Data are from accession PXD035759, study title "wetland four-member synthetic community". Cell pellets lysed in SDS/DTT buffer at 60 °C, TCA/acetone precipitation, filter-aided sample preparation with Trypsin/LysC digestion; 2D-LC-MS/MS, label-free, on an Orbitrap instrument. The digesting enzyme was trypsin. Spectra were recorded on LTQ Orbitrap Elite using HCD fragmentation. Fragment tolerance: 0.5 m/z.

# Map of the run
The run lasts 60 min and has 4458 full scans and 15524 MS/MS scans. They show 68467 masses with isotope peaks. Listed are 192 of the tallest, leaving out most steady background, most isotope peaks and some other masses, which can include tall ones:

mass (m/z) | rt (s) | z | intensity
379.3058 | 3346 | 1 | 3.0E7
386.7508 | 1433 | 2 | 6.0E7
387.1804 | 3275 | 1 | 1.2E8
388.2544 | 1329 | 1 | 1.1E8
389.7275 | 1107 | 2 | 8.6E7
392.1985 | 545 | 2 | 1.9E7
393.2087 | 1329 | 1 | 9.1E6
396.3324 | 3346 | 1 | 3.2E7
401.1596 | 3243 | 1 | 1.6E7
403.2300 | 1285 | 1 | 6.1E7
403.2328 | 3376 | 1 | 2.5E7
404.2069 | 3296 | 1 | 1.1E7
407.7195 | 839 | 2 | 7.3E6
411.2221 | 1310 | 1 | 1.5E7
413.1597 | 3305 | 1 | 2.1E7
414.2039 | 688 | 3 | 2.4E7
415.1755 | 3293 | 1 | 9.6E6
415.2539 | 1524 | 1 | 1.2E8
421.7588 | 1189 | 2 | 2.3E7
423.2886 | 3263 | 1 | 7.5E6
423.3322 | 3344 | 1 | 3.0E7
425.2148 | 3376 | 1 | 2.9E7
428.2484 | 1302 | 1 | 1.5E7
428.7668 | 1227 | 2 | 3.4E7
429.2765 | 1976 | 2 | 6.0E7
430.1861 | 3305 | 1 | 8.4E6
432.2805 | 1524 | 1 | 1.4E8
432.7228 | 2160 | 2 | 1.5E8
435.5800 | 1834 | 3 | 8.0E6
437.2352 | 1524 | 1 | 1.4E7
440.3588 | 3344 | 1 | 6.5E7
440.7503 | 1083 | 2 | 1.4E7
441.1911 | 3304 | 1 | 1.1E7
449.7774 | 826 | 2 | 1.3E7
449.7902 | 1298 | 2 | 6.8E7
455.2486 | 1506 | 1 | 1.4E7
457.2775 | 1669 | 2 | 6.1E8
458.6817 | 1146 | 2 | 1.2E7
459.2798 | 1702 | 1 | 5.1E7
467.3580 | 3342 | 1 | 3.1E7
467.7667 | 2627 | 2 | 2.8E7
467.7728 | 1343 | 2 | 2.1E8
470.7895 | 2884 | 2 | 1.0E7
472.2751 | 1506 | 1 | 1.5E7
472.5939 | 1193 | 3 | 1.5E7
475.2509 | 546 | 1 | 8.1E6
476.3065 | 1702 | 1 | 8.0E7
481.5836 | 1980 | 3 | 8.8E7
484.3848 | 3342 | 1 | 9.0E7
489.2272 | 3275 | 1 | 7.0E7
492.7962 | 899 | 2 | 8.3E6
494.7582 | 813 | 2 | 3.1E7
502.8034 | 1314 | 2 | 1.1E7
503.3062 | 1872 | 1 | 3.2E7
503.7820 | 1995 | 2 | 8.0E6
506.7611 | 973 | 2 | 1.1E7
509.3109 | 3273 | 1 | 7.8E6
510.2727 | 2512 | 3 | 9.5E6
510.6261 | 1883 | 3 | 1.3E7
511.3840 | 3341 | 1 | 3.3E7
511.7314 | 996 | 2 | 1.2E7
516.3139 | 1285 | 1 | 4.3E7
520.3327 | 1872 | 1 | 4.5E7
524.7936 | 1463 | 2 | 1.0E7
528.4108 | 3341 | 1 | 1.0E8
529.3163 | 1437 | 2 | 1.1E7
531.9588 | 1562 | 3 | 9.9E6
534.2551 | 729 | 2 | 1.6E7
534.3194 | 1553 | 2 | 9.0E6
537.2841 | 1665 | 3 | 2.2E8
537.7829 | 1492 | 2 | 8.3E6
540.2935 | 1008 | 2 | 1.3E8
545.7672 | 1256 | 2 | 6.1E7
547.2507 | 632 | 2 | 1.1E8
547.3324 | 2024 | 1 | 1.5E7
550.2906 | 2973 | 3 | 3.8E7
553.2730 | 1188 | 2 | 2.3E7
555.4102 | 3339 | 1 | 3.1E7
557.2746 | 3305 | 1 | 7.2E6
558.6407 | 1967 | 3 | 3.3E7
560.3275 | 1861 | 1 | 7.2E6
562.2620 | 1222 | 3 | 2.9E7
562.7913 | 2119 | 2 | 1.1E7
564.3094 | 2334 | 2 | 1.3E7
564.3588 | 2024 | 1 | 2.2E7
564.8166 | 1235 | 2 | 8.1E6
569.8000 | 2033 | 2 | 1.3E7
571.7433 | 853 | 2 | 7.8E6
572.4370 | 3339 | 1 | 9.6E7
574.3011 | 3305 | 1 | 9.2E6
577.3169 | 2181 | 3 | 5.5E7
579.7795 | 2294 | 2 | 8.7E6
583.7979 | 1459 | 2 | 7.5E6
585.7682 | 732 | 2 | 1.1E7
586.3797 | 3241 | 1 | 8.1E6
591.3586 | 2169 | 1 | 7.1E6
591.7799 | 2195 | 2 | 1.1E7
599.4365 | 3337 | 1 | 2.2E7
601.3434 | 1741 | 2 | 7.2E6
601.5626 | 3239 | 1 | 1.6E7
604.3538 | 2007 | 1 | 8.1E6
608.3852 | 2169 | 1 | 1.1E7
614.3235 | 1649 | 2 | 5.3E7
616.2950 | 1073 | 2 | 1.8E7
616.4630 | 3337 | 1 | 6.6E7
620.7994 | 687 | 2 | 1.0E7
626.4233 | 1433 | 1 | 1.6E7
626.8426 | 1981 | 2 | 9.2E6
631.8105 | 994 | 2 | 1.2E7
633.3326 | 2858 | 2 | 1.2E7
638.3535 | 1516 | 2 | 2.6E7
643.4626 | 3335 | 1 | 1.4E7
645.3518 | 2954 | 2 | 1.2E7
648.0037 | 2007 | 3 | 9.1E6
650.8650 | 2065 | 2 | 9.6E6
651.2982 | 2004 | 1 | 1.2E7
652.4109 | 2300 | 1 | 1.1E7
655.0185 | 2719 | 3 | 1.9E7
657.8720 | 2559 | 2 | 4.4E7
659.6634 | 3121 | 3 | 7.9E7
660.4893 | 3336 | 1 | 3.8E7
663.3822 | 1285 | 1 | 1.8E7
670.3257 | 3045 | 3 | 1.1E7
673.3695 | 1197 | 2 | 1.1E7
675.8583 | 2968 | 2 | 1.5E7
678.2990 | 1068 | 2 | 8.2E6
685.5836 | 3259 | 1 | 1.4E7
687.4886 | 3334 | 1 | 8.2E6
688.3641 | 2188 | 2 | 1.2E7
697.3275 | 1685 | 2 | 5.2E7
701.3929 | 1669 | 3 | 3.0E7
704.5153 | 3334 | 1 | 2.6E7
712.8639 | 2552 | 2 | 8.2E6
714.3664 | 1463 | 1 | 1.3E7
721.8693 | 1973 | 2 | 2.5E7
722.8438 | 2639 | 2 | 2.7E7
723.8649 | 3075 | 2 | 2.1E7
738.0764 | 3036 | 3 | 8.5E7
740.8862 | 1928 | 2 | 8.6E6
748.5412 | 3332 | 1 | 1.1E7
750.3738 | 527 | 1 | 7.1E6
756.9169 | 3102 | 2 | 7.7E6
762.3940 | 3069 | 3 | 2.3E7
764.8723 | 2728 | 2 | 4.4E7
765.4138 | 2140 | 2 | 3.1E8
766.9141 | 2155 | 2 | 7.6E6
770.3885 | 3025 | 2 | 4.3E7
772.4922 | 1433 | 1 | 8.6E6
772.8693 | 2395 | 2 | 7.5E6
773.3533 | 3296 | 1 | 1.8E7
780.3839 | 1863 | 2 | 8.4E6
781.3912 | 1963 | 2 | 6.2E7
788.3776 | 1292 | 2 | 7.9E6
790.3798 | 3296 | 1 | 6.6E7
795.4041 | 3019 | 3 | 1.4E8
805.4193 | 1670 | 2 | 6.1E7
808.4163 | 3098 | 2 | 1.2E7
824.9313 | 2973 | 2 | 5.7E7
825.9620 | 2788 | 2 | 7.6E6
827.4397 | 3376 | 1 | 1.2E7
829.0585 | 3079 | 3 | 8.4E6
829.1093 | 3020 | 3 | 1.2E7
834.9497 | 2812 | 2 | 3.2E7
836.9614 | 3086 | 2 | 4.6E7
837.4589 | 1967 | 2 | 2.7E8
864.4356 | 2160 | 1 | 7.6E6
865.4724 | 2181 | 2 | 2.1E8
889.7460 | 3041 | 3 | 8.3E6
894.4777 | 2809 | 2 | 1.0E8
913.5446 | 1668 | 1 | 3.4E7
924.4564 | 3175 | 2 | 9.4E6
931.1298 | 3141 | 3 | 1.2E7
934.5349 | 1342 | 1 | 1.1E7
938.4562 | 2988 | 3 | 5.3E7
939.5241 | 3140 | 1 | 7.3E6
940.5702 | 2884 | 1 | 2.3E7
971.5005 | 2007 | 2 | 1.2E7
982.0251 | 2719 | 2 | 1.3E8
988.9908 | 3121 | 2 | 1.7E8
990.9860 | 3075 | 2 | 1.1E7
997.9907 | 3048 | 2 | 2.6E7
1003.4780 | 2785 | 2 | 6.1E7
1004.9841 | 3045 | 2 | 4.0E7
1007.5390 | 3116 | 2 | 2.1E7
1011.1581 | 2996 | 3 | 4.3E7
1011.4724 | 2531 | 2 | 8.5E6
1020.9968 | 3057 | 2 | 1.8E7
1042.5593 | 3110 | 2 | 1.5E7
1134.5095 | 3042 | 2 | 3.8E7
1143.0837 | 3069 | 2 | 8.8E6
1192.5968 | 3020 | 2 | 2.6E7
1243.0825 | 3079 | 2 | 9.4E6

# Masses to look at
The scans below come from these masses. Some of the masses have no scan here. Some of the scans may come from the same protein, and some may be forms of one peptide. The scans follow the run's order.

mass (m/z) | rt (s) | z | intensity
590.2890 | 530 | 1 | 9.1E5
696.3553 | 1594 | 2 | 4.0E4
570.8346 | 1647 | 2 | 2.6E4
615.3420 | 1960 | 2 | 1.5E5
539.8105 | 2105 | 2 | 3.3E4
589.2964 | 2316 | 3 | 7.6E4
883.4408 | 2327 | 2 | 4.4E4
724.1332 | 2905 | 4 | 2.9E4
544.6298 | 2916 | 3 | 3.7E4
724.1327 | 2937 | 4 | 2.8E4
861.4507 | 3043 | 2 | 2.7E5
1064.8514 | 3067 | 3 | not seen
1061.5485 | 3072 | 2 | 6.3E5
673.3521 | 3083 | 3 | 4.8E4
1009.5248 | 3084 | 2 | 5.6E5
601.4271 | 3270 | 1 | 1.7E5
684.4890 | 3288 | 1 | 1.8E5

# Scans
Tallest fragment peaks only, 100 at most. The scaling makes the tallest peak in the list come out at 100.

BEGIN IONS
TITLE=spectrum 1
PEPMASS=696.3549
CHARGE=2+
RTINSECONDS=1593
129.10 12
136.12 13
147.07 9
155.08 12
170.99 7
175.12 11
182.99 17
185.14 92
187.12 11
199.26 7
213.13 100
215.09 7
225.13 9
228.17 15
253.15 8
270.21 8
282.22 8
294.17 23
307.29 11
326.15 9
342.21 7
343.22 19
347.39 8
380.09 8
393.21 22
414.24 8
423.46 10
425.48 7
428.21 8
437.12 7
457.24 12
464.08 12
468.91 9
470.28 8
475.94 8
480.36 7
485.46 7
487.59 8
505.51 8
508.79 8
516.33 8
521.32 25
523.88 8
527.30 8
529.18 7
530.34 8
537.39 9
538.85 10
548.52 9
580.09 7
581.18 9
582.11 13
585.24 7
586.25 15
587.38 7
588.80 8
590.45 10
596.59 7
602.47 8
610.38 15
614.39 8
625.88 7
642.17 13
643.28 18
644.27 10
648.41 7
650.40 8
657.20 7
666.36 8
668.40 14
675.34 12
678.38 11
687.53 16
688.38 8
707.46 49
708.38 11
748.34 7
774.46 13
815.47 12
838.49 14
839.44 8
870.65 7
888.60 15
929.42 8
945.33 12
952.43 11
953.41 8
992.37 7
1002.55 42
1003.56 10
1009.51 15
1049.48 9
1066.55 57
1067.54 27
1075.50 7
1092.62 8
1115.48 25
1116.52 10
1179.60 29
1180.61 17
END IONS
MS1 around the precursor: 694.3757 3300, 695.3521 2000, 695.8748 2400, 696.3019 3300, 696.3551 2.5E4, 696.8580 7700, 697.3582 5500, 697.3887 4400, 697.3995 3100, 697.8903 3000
Rank 1: VLLGGNMGEGAVM(+15.99)K (confidence 99%)
From: MTH1175-like domain family protein (DVU_0241, Q72FH2, Nitratidesulfovibrio vulgaris)
Fragment assignments:
- 213.13: b2
- 185.14: a2
- 1066.55: y11
- 707.46: y7
- 1179.60: y12
- 1067.54: y11 13C
- 521.32: y5
- 294.17: y2
- 393.21: y3
- 1180.61: y12 13C
- 687.53: precursor-H2O++
- 1009.51: y10
- 668.40: b7-NH3
- 838.49: y8
- 129.10: y1-H2O
- 952.43: y9
- 708.38: y7 13C
- 590.45: y12++
- 147.07: y1
- 326.15: b3
- 537.39: b6-NH3
- 1049.48: y11-NH3
- 839.44: y8 13C
- 505.51: y10++
- 953.41: y9 13C
- 650.40: y6
- 992.37: y10-NH3

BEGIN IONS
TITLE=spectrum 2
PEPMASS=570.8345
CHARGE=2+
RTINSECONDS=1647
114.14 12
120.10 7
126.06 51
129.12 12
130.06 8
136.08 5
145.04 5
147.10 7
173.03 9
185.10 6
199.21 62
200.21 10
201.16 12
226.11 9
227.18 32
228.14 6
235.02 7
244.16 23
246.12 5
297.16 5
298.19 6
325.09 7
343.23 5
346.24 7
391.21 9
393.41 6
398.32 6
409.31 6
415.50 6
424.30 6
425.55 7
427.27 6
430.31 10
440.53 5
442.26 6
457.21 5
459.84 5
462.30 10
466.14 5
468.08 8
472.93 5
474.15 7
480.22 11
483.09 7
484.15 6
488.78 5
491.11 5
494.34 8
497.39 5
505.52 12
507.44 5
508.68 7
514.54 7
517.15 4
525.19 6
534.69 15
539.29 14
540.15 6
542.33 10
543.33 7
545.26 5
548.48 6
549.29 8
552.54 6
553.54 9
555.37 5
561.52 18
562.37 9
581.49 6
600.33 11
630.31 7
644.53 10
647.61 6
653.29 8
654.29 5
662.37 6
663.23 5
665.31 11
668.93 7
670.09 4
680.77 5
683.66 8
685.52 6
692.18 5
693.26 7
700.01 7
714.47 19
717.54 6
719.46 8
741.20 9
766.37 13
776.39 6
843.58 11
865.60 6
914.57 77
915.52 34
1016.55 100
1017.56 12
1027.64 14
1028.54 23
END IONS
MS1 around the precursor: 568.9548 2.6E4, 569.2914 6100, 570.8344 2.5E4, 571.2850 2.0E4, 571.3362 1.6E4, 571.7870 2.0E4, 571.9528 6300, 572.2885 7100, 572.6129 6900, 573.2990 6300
Rank 1: ILAENGLSVPK (confidence 99%)
From: ATP-grasp domain-containing protein (Ccel_1558, B8I2B7)
Fragment assignments:
- 914.57: y9
- 199.21: a2
- 915.52: y9 13C
- 227.18: b2
- 244.16: y2
- 714.47: y7
- 1027.64: y10
- 505.52: y10-H2O++
- 129.12: y1-H2O
- 843.58: y8
- 600.33: y6
- 430.31: y4
- 226.11: y2-H2O
- 147.10: y1
- 409.31: b4-H2O
- 427.27: b4
- 298.19: b3
- 343.23: y3

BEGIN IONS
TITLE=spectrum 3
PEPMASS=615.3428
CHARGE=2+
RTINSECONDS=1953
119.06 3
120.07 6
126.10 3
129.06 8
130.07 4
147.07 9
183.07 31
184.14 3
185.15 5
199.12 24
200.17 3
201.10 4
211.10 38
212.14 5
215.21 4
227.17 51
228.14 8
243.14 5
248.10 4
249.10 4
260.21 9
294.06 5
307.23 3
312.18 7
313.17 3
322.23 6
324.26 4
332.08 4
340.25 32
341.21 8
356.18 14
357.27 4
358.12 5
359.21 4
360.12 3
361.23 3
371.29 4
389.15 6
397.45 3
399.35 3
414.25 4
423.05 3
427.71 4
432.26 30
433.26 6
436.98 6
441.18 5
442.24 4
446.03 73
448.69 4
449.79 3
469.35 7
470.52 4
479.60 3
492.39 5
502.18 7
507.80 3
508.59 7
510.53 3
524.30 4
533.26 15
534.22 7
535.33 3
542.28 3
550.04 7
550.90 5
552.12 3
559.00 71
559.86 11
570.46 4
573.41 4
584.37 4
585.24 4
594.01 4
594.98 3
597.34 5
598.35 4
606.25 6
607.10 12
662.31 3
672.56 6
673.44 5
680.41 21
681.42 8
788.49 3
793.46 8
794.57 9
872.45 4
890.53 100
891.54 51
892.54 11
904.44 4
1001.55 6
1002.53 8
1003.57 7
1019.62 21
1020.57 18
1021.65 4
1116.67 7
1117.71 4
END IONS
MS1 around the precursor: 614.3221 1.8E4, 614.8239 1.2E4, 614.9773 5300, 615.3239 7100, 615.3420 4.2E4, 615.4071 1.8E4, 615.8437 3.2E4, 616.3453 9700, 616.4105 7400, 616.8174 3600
Rank 1: LPEPIFTPSTK (confidence 99%)
From: Phosphoribosylaminoimidazole-succinocarboxamide synthase (purC, B8I5V3)
Fragment assignments:
- 890.53: y8
- 446.03: y8++
- 559.00: y10++
- 891.54: y8 13C
- 211.10: b2
- 340.25: b3
- 183.07: a2
- 432.26: y4
- 1019.62: y9
- 680.41: y6
- 1020.57: y9 13C
- 533.26: y5
- 147.07: y1
- 793.46: y7
- 1002.53: y9-NH3
- 681.42: y6 13C
- 1116.67: y10
- 312.18: a3
- 534.22: y5 13C
- 120.07: imm F
- 322.23: b3-H2O
- 1001.55: y9-H2O
- 433.26: y4 13C
- 872.45: y8-H2O
- 248.10: y2
- 1117.71: y10 13C
- 414.25: y4-H2O

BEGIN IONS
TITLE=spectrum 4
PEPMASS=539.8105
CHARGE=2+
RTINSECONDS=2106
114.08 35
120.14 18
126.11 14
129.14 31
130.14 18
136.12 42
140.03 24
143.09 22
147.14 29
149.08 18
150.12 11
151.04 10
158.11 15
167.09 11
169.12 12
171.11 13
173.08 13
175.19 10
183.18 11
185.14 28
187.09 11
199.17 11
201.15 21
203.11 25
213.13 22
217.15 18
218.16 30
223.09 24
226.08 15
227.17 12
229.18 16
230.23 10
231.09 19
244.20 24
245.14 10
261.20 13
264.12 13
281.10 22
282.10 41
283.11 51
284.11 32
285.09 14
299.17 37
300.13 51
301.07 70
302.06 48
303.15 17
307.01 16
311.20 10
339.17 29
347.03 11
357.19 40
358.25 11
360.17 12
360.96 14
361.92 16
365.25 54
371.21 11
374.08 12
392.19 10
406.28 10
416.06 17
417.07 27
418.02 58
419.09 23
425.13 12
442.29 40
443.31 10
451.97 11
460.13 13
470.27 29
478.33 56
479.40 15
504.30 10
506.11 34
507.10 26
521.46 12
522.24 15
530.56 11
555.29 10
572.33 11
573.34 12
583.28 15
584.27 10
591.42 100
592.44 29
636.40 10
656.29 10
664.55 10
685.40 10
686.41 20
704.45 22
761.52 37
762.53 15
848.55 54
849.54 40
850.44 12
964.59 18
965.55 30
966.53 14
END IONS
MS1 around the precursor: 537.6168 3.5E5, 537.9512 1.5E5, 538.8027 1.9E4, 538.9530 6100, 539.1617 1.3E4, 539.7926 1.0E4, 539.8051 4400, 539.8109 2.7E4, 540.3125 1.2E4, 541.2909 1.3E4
Rank 1: ETSGIIIFAK (confidence 99%)
From: Pseudouridine synthase (Ccel_0593, B8I750)
Fragment assignments:
- 591.42: y5
- 478.33: y4
- 365.25: y3
- 848.55: y8
- 300.13: b3-H2O
- 357.19: b4-H2O
- 761.52: y7
- 129.14: y1-H2O
- 218.16: y2
- 592.44: y5 13C
- 147.14: y1
- 470.27: b5-H2O
- 203.11: a2
- 213.13: b2-H2O
- 704.45: y6
- 201.15: y2-NH3
- 231.09: b2
- 120.14: imm F
- 762.53: y7 13C
- 479.40: y4 13C
- 358.25: b4-H2O 13C

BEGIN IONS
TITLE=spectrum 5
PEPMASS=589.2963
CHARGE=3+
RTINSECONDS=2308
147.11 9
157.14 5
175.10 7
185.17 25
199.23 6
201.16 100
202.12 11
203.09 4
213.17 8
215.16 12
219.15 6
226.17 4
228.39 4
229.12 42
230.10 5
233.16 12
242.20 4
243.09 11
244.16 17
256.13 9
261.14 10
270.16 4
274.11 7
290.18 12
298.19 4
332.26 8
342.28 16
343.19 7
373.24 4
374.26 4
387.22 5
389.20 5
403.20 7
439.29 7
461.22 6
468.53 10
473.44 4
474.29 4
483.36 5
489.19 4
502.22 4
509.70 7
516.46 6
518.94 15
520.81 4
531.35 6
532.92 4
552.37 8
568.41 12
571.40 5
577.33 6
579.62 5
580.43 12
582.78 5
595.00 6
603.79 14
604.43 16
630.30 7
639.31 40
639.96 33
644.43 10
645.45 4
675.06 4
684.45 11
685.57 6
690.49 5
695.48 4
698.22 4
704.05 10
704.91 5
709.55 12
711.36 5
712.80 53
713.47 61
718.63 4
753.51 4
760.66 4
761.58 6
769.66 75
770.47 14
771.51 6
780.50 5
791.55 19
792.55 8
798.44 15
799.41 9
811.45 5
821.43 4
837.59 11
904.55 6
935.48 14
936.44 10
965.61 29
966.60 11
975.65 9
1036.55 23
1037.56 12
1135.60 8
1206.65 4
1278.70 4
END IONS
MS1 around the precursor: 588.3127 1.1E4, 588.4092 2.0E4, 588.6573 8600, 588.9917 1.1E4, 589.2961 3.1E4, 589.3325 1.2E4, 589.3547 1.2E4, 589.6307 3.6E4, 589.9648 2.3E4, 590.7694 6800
Rank 1: DIIFAAVTHSSYANEK (confidence 95%)
From: Ribonuclease 3 (rnc, B8I7R0)
Fragment assignments:
- 201.16: a2
- 769.66: y14++
- 712.80: y13++
- 229.12: b2
- 639.31: y12++
- 1036.55: y9
- 342.28: b3
- 518.94: y9++
- 798.44: y7
- 935.48: y8
- 603.79: y11++
- 568.41: y10++
- 1037.56: y9 13C
- 936.44: y8 13C
- 644.43: b12-H2O++
- 704.05: y13-H2O++
- 468.53: y8++
- 147.11: y1
- 799.41: y7 13C
- 1135.60: y10
- 461.22: y4
- 711.36: y6
- 780.50: y7-H2O
- 1206.65: y11

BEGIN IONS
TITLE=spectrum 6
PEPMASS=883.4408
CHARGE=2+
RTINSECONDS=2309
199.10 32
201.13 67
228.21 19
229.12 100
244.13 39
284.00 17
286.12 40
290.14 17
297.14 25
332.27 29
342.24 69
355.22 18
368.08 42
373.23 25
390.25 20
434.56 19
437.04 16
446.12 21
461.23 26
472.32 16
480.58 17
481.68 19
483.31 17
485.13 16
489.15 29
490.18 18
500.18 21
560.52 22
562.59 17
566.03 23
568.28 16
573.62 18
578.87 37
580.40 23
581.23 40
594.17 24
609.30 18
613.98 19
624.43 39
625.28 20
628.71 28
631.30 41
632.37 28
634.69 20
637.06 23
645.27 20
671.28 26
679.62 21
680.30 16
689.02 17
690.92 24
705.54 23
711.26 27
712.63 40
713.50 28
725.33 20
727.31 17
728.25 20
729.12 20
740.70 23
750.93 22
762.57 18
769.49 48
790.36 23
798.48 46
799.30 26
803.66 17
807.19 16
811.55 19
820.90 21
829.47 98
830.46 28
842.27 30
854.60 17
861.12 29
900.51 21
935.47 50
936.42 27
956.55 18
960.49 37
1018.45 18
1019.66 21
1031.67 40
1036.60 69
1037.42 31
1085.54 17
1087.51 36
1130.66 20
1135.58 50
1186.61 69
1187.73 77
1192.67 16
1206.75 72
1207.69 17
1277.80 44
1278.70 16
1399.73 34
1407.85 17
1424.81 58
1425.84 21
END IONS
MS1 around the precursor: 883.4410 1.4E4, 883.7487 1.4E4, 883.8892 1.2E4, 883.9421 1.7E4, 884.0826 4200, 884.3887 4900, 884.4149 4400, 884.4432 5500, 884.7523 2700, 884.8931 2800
The same neutral mass as scan 5, in a different charge state and at about the same time. Shared peaks include that scan's y4, y6, y7, y8, y9, y10, y11 and y14++.
Rank 1: DIIFAAVTHSSYANEK (confidence 99%)
From: Ribonuclease 3 (rnc, B8I7R0)
Fragment assignments:
- 229.12: b2
- 1206.75: y11
- 342.24: b3
- 1036.60: y9
- 201.13: a2
- 1424.81: y13
- 935.47: y8
- 1135.58: y10
- 769.49: y14++
- 798.48: y7
- 1277.80: y12
- 631.30: b6
- 624.43: y5
- 1037.42: y9 13C
- 711.26: y6
- 936.42: y8 13C
- 461.23: y4
- 799.30: y7 13C
- 373.23: y3-NH3
- 560.52: b5
- 1425.84: y13 13C
- 625.28: y5 13C
- 390.25: y3
- 1207.69: y11 13C
- 1278.70: y12 13C

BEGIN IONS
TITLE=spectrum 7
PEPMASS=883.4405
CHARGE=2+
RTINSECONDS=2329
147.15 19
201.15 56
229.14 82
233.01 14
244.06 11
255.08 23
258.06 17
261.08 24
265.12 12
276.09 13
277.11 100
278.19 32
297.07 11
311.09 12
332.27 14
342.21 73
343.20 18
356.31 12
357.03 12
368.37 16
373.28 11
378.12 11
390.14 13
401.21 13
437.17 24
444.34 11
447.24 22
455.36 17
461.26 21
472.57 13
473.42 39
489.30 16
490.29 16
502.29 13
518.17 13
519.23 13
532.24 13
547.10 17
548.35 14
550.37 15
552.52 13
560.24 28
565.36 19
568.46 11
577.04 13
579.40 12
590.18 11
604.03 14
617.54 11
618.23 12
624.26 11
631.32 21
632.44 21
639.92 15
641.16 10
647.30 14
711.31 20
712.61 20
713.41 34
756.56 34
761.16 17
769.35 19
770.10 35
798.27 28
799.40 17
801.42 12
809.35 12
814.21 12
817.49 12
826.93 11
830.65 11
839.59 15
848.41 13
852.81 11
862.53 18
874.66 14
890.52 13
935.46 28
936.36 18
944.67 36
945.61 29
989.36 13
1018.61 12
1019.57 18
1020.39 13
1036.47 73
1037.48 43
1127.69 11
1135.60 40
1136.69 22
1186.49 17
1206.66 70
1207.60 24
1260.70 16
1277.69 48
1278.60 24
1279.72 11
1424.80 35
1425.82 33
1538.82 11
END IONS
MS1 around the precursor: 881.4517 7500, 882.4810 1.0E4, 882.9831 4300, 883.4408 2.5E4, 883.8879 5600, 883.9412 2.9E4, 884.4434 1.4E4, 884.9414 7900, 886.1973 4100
Same precursor as scan 6 and at about the same time. Shared peaks include scan 6's y6, y7, y8, y9, y10, y11, y12 and y13.
Rank 1: DIIFAAVTHSSYANEK (confidence 99%)
From: Ribonuclease 3 (rnc, B8I7R0)
Fragment assignments:
- 229.14: b2
- 1036.47: y9
- 342.21: b3
- 1206.66: y11
- 201.15: a2
- 1277.69: y12
- 1037.48: y9 13C
- 1135.60: y10
- 1424.80: y13
- 1425.82: y13 13C
- 560.24: b5
- 798.27: y7
- 935.46: y8
- 1207.60: y11 13C
- 1278.60: y12 13C
- 1136.69: y10 13C
- 631.32: b6
- 461.26: y4
- 711.31: y6
- 147.15: y1
- 936.36: y8 13C
- 799.40: y7 13C
- 489.30: b4
- 874.66: precursor-H2O++
- 604.03: y11++
- 390.14: y3
- 276.09: y2
- 532.24: a5
- 624.26: y5
- 568.46: y10++

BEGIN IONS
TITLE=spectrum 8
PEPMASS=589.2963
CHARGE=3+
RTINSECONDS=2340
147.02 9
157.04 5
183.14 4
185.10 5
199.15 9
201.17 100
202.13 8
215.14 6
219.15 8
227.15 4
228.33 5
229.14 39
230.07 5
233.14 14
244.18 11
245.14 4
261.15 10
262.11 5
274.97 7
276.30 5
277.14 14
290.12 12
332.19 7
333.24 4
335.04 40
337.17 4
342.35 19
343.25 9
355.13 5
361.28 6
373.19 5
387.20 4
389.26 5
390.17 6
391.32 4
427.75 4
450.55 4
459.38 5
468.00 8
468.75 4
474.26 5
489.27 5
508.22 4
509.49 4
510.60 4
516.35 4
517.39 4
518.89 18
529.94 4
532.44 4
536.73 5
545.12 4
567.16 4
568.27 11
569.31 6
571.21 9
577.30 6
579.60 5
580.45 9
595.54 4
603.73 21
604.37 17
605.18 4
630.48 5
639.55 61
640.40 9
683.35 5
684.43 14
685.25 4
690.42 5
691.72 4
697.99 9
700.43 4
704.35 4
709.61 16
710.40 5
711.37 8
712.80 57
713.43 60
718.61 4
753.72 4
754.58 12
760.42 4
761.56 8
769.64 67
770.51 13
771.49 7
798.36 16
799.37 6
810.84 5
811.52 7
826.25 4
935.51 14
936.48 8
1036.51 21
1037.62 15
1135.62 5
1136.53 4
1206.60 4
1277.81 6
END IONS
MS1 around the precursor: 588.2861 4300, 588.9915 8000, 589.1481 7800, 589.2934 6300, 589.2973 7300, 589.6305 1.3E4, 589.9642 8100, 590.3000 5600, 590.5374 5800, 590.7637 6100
The same precursor as scan 5. Shared peaks include that scan's y9++, y10, y10++, y11, y11++, y12++, y13++ and y14++.
Rank 1: DIIFAAVTHSSYANEK (confidence 99%)
From: Ribonuclease 3 (rnc, B8I7R0)
Fragment assignments:
- 201.17: a2
- 769.64: y14++
- 639.55: y12++
- 712.80: y13++
- 229.14: b2
- 603.73: y11++
- 1036.51: y9
- 342.35: b3
- 518.89: y9++
- 798.36: y7
- 935.51: y8
- 568.27: y10++
- 147.02: y1
- 936.48: y8 13C
- 711.37: y6
- 799.37: y7 13C
- 390.17: y3
- 1135.62: y10
- 276.30: y2
- 489.27: b4
- 1206.60: y11
- 1136.53: y10 13C

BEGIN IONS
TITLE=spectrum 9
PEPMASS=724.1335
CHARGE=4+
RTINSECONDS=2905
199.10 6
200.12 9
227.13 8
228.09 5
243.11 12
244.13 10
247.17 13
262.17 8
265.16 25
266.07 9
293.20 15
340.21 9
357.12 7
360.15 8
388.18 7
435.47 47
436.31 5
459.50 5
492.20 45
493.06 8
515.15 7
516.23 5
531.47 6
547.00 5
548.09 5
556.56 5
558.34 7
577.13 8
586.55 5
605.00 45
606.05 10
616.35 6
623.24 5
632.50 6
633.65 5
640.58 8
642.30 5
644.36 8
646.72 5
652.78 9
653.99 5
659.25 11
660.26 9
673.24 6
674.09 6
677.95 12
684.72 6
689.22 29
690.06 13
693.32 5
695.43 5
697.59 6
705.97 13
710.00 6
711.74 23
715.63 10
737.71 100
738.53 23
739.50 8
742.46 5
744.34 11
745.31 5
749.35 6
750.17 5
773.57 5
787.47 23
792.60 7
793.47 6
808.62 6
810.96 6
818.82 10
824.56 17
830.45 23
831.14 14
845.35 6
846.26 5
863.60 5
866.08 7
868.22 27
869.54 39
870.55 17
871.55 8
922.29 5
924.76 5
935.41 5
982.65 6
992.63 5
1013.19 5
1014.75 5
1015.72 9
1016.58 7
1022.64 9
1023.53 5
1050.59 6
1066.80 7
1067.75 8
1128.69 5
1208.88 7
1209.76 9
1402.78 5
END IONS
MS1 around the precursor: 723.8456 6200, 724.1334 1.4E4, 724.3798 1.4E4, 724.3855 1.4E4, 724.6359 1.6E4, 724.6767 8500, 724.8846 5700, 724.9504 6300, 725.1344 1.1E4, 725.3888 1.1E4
Rank 1: EYLENITWDKQPPAPELPQEVIRK (confidence 99%)
From: Phosphoribosylaminoimidazole-succinocarboxamide synthase (purC, B8I5V3)
Fragment assignments:
- 737.71: y13++
- 435.47: y7++
- 605.00: y10++
- 492.20: y13+++
- 869.54: y7
- 689.22: y12++
- 265.16: a2
- 830.45: y21+++
- 711.74: y18+++
- 787.47: y20+++
- 870.55: y7 13C
- 293.20: b2
- 677.95: y17+++
- 744.34: b6-H2O
- 640.58: y11++
- 644.36: y5
- 1066.80: y18++
- 388.18: b3-H2O
- 1208.88: y10
- 845.35: b7-H2O
- 982.65: y8
- 1013.19: b17++
- 863.60: b7

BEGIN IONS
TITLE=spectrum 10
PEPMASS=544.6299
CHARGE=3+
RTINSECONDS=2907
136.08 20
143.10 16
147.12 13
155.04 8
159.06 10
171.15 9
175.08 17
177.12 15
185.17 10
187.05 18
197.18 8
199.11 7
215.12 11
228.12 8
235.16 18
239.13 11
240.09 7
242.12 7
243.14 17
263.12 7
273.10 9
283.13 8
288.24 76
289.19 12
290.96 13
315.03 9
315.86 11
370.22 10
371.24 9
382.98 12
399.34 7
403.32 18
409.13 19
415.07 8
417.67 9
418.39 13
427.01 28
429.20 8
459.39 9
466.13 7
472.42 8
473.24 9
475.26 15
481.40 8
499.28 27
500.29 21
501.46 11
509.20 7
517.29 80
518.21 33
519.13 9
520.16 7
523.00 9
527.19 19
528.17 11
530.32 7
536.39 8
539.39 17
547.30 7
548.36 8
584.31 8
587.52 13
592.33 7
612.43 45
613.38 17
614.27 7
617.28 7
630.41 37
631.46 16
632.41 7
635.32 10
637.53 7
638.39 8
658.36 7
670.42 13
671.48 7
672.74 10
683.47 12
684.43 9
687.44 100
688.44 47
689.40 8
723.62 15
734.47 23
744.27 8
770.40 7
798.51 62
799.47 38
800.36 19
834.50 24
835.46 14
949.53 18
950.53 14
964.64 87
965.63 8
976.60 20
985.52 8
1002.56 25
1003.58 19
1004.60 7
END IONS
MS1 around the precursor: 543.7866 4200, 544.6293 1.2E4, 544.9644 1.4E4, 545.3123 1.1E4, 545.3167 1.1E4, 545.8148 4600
Rank 1: KQIEIADFGLNDLR (confidence 99%)
From: D-lyxose ketol-isomerase (Ccel_0320, B8I5P0)
Fragment assignments:
- 687.44: y6
- 517.29: y4
- 288.24: y2
- 798.51: b7
- 612.43: b5
- 799.47: b7 13C
- 630.41: y5
- 518.21: y4 13C
- 499.28: b4 or y4-H2O
- 1002.56: b9
- 834.50: y7
- 1003.58: b9 13C
- 949.53: y8
- 403.32: y3
- 175.08: y1
- 631.46: y5 13C
- 475.26: y8++
- 950.53: y8 13C
- 835.46: y7 13C
- 670.42: y6-NH3
- 683.47: b6
- 315.86: y5++
- 370.22: b3
- 473.24: b8++
- 985.52: b9-NH3
- 671.48: y6-NH3 13C

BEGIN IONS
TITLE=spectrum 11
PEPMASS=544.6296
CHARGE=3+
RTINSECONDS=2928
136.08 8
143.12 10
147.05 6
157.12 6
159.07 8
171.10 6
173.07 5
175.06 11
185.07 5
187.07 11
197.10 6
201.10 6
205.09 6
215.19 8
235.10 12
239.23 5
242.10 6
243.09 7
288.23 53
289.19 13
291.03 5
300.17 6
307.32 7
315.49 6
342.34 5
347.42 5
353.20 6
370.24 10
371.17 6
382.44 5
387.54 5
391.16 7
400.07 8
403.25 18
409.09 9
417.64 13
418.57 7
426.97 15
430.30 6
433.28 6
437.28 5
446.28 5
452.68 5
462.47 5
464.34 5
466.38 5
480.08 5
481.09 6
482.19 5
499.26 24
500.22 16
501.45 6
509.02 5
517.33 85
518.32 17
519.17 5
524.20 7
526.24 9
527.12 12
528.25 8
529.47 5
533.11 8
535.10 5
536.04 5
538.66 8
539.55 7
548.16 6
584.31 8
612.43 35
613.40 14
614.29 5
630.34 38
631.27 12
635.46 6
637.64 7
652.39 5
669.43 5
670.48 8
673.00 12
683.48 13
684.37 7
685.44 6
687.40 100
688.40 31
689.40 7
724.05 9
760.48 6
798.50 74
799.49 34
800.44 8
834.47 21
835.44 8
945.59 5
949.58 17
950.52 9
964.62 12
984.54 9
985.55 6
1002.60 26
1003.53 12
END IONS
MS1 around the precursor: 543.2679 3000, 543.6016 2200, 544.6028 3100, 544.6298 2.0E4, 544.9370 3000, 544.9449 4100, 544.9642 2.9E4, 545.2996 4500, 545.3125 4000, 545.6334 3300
The same precursor as scan 10 and at about the same time. The peaks in common include that scan's y1, y2, y3, y4, y5, y6, y7 and y8.
Rank 1: KQIEIADFGLNDLR (confidence 99%)
From: D-lyxose ketol-isomerase (Ccel_0320, B8I5P0)
Fragment assignments:
- 687.40: y6
- 517.33: y4
- 798.50: b7
- 288.23: y2
- 630.34: y5
- 612.43: b5
- 799.49: b7 13C
- 1002.60: b9
- 499.26: b4 or y4-H2O
- 834.47: y7
- 403.25: y3
- 949.58: y8
- 518.32: y4 13C
- 417.64: y7++
- 683.48: b6
- 673.00: b12++
- 631.27: y5 13C
- 1003.53: b9 13C
- 175.06: y1
- 370.24: b3
- 984.54: b9-H2O
- 950.52: y8 13C
- 538.66: precursor-H2O+++
- 835.44: y7 13C
- 684.37: b6 13C
- 157.12: y1-H2O
- 239.23: b2-H2O
- 945.59: b8
- 669.43: y6-H2O

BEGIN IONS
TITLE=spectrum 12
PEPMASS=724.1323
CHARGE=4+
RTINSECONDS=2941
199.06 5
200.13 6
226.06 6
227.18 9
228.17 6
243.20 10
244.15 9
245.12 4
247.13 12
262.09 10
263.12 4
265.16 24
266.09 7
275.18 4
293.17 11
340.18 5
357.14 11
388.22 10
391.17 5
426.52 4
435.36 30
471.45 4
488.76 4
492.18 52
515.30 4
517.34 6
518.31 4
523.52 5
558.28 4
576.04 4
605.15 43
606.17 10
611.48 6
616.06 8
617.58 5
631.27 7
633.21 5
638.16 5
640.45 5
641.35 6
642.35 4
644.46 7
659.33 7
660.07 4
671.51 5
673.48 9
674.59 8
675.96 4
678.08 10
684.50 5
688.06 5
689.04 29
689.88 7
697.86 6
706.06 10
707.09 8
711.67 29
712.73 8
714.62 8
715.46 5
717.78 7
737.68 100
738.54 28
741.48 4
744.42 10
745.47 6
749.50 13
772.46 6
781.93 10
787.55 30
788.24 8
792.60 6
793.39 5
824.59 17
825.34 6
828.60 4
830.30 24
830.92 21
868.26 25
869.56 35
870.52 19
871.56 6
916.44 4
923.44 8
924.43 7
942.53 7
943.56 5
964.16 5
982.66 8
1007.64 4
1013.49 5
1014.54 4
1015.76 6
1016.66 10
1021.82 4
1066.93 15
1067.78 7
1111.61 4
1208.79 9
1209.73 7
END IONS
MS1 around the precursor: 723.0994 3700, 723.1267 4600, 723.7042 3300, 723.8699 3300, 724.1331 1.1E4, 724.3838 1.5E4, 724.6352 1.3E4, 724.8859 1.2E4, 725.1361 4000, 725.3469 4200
Same precursor as scan 9. The peaks in common include scan 9's y12++, y13++, y13+++, y17+++, y18++, y18+++, y20+++ and y21+++.
Rank 1: EYLENITWDKQPPAPELPQEVIRK (confidence 99%)
From: Phosphoribosylaminoimidazole-succinocarboxamide synthase (purC, B8I5V3)
Fragment assignments:
- 737.68: y13++
- 492.18: y13+++
- 605.15: y10++
- 869.56: y7
- 787.55: y20+++
- 435.36: y7++
- 689.04: y12++
- 711.67: y18+++
- 830.30: y21+++
- 265.16: a2
- 870.52: y7 13C
- 1066.93: y18++
- 293.17: b2
- 744.42: b6-H2O
- 388.22: b3-H2O
- 678.08: y17+++
- 1208.79: y10
- 982.66: y8
- 644.46: y5
- 1209.73: y10 13C
- 772.46: y6
- 745.47: b6-H2O 13C
- 1111.61: y9
- 515.30: y4

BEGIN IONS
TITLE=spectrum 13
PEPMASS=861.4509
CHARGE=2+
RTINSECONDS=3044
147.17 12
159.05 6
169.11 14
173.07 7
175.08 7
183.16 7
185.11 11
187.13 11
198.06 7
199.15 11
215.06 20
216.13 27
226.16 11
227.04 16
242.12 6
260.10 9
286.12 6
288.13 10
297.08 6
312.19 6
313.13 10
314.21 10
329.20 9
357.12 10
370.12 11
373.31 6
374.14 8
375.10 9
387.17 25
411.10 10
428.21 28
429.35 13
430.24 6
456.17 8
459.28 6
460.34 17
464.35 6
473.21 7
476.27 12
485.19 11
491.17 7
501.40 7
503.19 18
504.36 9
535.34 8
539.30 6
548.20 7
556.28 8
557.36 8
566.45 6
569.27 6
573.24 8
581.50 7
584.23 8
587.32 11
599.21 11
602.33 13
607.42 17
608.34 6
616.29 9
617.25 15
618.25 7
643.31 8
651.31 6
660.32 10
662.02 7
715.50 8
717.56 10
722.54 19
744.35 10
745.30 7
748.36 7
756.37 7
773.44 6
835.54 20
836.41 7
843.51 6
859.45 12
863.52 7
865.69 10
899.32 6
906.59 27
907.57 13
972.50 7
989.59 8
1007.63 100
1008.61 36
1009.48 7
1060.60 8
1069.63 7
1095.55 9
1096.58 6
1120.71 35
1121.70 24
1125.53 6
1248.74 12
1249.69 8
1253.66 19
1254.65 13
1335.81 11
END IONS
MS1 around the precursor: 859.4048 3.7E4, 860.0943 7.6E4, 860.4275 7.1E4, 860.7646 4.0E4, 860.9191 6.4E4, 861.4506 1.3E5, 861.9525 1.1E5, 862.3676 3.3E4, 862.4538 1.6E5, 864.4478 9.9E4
Rank 1: VDGDSQITALDFSLIK (confidence 99%)
From: Alpha-galactosidase (Ccel_1597, B8I2F6)
Fragment assignments:
- 1007.63: y9
- 1008.61: y9 13C
- 1120.71: y10
- 906.59: y8
- 387.17: b4
- 1121.70: y10 13C
- 835.54: y7
- 215.06: b2
- 722.54: y6
- 607.42: y5
- 460.34: y4
- 907.57: y8 13C
- 602.33: b6
- 147.17: y1
- 1248.74: y11
- 859.45: a9
- 1335.81: y12
- 187.13: a2
- 260.10: y2
- 1249.69: y11 13C
- 456.17: b5-H2O
- 989.59: y9-H2O
- 584.23: b6-H2O
- 715.50: b7
- 836.41: y7 13C
- 972.50: a10
- 373.31: y3
- 608.34: y5 13C

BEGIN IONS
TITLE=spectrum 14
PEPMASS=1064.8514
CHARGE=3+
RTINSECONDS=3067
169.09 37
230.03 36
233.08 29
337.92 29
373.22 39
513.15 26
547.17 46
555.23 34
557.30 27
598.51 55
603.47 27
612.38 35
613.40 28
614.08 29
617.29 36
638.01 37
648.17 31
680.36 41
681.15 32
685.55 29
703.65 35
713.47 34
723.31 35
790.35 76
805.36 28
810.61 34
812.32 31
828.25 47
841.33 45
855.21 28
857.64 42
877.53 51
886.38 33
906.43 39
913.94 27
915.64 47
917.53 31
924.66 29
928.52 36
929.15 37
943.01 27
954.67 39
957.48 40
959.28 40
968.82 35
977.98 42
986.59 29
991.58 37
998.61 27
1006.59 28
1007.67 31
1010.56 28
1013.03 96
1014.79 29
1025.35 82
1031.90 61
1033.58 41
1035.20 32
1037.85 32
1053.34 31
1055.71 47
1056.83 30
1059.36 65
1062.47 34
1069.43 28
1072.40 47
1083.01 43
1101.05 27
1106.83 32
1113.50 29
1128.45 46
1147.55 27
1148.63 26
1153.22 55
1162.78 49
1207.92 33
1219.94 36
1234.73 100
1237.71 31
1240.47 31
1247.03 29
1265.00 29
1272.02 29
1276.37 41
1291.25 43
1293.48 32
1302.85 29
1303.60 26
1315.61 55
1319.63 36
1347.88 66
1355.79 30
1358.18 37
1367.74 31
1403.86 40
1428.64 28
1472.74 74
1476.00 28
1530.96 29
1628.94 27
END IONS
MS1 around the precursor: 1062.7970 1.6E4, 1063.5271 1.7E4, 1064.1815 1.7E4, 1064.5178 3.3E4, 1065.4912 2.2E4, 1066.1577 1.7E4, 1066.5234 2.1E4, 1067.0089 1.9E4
Rank 1: no peptide assigned

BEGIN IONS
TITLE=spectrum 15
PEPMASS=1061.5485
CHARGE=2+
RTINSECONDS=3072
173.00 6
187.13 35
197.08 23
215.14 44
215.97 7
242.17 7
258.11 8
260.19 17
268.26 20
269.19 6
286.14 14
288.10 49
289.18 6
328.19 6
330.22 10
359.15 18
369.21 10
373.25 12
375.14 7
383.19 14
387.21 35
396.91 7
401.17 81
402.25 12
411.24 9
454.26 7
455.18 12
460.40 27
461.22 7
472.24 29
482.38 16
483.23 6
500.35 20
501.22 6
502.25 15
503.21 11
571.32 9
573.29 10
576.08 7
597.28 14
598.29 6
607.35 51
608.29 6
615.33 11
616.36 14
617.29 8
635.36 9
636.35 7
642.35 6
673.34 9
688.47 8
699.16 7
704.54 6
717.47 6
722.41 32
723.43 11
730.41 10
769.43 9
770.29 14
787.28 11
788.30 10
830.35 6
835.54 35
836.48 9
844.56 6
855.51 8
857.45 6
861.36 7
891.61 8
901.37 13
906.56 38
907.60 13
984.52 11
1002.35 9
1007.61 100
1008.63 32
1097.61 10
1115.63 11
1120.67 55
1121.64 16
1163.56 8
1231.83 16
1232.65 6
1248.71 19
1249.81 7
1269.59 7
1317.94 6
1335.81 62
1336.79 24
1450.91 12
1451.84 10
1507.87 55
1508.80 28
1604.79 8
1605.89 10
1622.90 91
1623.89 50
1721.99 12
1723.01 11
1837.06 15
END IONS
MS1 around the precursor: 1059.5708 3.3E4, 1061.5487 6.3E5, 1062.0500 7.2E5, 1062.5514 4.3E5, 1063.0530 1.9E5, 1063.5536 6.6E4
Compared with scan 13, the neutral mass is about 400.20 Da heavier. The peaks in common include scan 13's y5, y6, y7, y8, y9, y10, y11 and y12. Shifted by that mass: scan 13's b2 to 615.33 (b6 here), b4 to 787.28 (b8 here), b6 to 1002.35 (b10 here), b7 to 1115.63 (b11 here).
Rank 1: LTADVDGDSQITALDFSLIK (confidence 99%)
From: Alpha-galactosidase (Ccel_1597, B8I2F6)
Fragment assignments:
- 1007.61: y9
- 1622.90: y15
- 401.17: b4
- 1335.81: y12
- 1507.87: y14
- 1120.67: y10
- 607.35: y5
- 1623.89: y15 13C
- 215.14: b2
- 906.56: y8
- 187.13: a2
- 835.54: y7
- 1008.63: y9 13C
- 722.41: y6
- 472.24: a5
- 1508.80: y14 13C
- 460.40: y4
- 1336.79: y12 13C
- 197.08: b2-H2O
- 500.35: b5
- 268.26: b3-H2O
- 1248.71: y11
- 260.19: y2
- 482.38: b5-H2O
- 1121.64: y10 13C
- 1837.06: y17
- 286.14: b3
- 597.28: b6-H2O
- 383.19: b4-H2O
- 907.60: y8 13C
- 1450.91: y13
- 373.25: y3 or a4
- 402.25: b4 13C
- 1721.99: y16
- 1115.63: b11
- 787.28: b8
- 984.52: b10-H2O
- 1723.01: y16 13C
- 615.33: b6
- 723.43: y6 13C
- 1451.84: y13 13C
- 1605.89: y15-NH3
- 1097.61: b11-H2O
- 1002.35: b10
- 836.48: y7 13C
- 769.43: b8-H2O
- 1604.79: y15-H2O
- 258.11: a3
- 1249.81: y11 13C
- 242.17: y2-H2O
- 861.36: y16++
- 1269.59: b13-H2O
- 461.22: y4 13C
- 501.22: b5 13C
- 704.54: y6-H2O
- 608.29: y5 13C
- 857.45: b9-NH3

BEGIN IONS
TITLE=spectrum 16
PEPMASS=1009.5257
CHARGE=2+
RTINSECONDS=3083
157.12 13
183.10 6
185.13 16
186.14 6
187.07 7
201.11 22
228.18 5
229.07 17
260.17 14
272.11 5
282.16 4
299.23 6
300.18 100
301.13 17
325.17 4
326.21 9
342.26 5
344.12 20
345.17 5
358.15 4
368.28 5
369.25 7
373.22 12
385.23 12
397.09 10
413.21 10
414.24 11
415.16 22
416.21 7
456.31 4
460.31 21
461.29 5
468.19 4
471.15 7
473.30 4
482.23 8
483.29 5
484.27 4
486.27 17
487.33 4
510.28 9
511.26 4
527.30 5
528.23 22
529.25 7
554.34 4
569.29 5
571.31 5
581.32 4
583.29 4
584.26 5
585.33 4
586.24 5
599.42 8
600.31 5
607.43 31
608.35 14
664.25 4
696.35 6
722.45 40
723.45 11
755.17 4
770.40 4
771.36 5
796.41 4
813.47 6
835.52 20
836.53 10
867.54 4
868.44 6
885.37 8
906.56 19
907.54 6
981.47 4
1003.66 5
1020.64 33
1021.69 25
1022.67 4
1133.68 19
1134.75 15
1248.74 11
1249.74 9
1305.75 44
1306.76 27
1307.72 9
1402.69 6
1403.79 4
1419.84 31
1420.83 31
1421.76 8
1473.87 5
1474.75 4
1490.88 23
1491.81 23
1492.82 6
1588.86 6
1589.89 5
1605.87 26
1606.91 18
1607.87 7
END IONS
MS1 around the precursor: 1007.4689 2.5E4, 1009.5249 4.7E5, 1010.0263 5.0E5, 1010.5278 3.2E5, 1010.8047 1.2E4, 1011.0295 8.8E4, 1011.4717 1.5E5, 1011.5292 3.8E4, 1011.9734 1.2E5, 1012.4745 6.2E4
Rank 1: LADLDANGDINAIDFSLLK (confidence 99%)
From: a variant or close relative of Alpha-galactosidase (Ccel_1597, B8I2F6)
Fragment assignments:
- 300.18: b3
- 1305.75: y12
- 722.45: y6
- 1020.64: y9
- 607.43: y5
- 1420.83: y13 13C
- 1419.84: y13
- 1306.76: y12 13C
- 1605.87: y15
- 1021.69: y9 13C
- 1491.81: y14 13C
- 1490.88: y14
- 528.23: b5
- 460.31: y4
- 835.52: y7
- 1133.68: y10
- 906.56: y8
- 1606.91: y15 13C
- 185.13: b2
- 1134.75: y10 13C
- 260.17: y2
- 608.35: y5 13C
- 157.12: a2
- 385.23: a4
- 373.22: y3
- 1248.74: y11
- 723.45: y6 13C
- 413.21: b4
- 836.53: y7 13C
- 1249.74: y11 13C
- 510.28: b5-H2O
- 599.42: b6
- 885.37: b9
- 529.25: b5 13C
- 1588.86: y15-NH3
- 1402.69: y13-NH3
- 868.44: b9-NH3
- 696.35: b7-NH3
- 907.54: y8 13C
- 1589.89: y15-NH3 13C
- 461.29: y4 13C
- 571.31: a6
- 1003.66: y9-NH3
- 272.11: a3
- 1473.87: y14-NH3
- 770.40: b8
- 581.32: b6-H2O
- 867.54: b9-H2O
- 981.47: b10-NH3
- 1474.75: y14-NH3 13C
- 511.26: b5-H2O 13C
- 1403.79: y13-NH3 13C
- 282.16: b3-H2O

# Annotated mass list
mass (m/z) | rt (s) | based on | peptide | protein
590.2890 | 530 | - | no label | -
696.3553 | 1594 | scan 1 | VLLGGNMGEGAVM(+15.99)K | MTH1175-like domain family protein (Q72FH2)
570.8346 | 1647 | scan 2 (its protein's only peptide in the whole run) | ILAENGLSVPK | ATP-grasp domain-containing protein (B8I2B7) (rests on one peptide)
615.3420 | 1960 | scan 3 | LPEPIFTPSTK | purC
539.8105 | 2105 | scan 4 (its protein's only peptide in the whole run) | ETSGIIIFAK | Pseudouridine synthase (B8I750) (rests on one peptide)
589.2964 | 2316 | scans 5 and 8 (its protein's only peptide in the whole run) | DIIFAAVTHSSYANEK | rnc (rests on one peptide)
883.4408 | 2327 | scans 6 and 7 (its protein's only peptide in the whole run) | DIIFAAVTHSSYANEK | rnc (rests on one peptide)
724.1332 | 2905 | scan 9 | EYLENITWDKQPPAPELPQEVIRK | purC
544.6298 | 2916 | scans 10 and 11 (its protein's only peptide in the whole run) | KQIEIADFGLNDLR | D-lyxose ketol-isomerase (B8I5P0) (rests on one peptide)
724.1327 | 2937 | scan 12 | EYLENITWDKQPPAPELPQEVIRK | purC
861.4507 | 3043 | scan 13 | VDGDSQITALDFSLIK | Alpha-galactosidase (B8I2F6)
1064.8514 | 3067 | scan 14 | no label | -
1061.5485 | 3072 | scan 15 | LTADVDGDSQITALDFSLIK | Alpha-galactosidase (B8I2F6)
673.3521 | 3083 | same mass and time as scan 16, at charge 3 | LADLDANGDINAIDFSLLK | a variant or close relative of Alpha-galactosidase (B8I2F6)
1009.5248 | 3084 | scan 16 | LADLDANGDINAIDFSLLK | a variant or close relative of Alpha-galactosidase (B8I2F6)
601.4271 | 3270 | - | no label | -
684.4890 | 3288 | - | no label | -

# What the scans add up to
- Scans 3, 9 and 12: 2 peptides of Phosphoribosylaminoimidazole-succinocarboxamide synthase (purC, B8I5V3). These scans cover residues 145-155 and 253-276 of its 298 residues.
- Scans 13, 15 and 16: 3 peptides of Alpha-galactosidase (Ccel_1597, B8I2F6) or of its close relatives.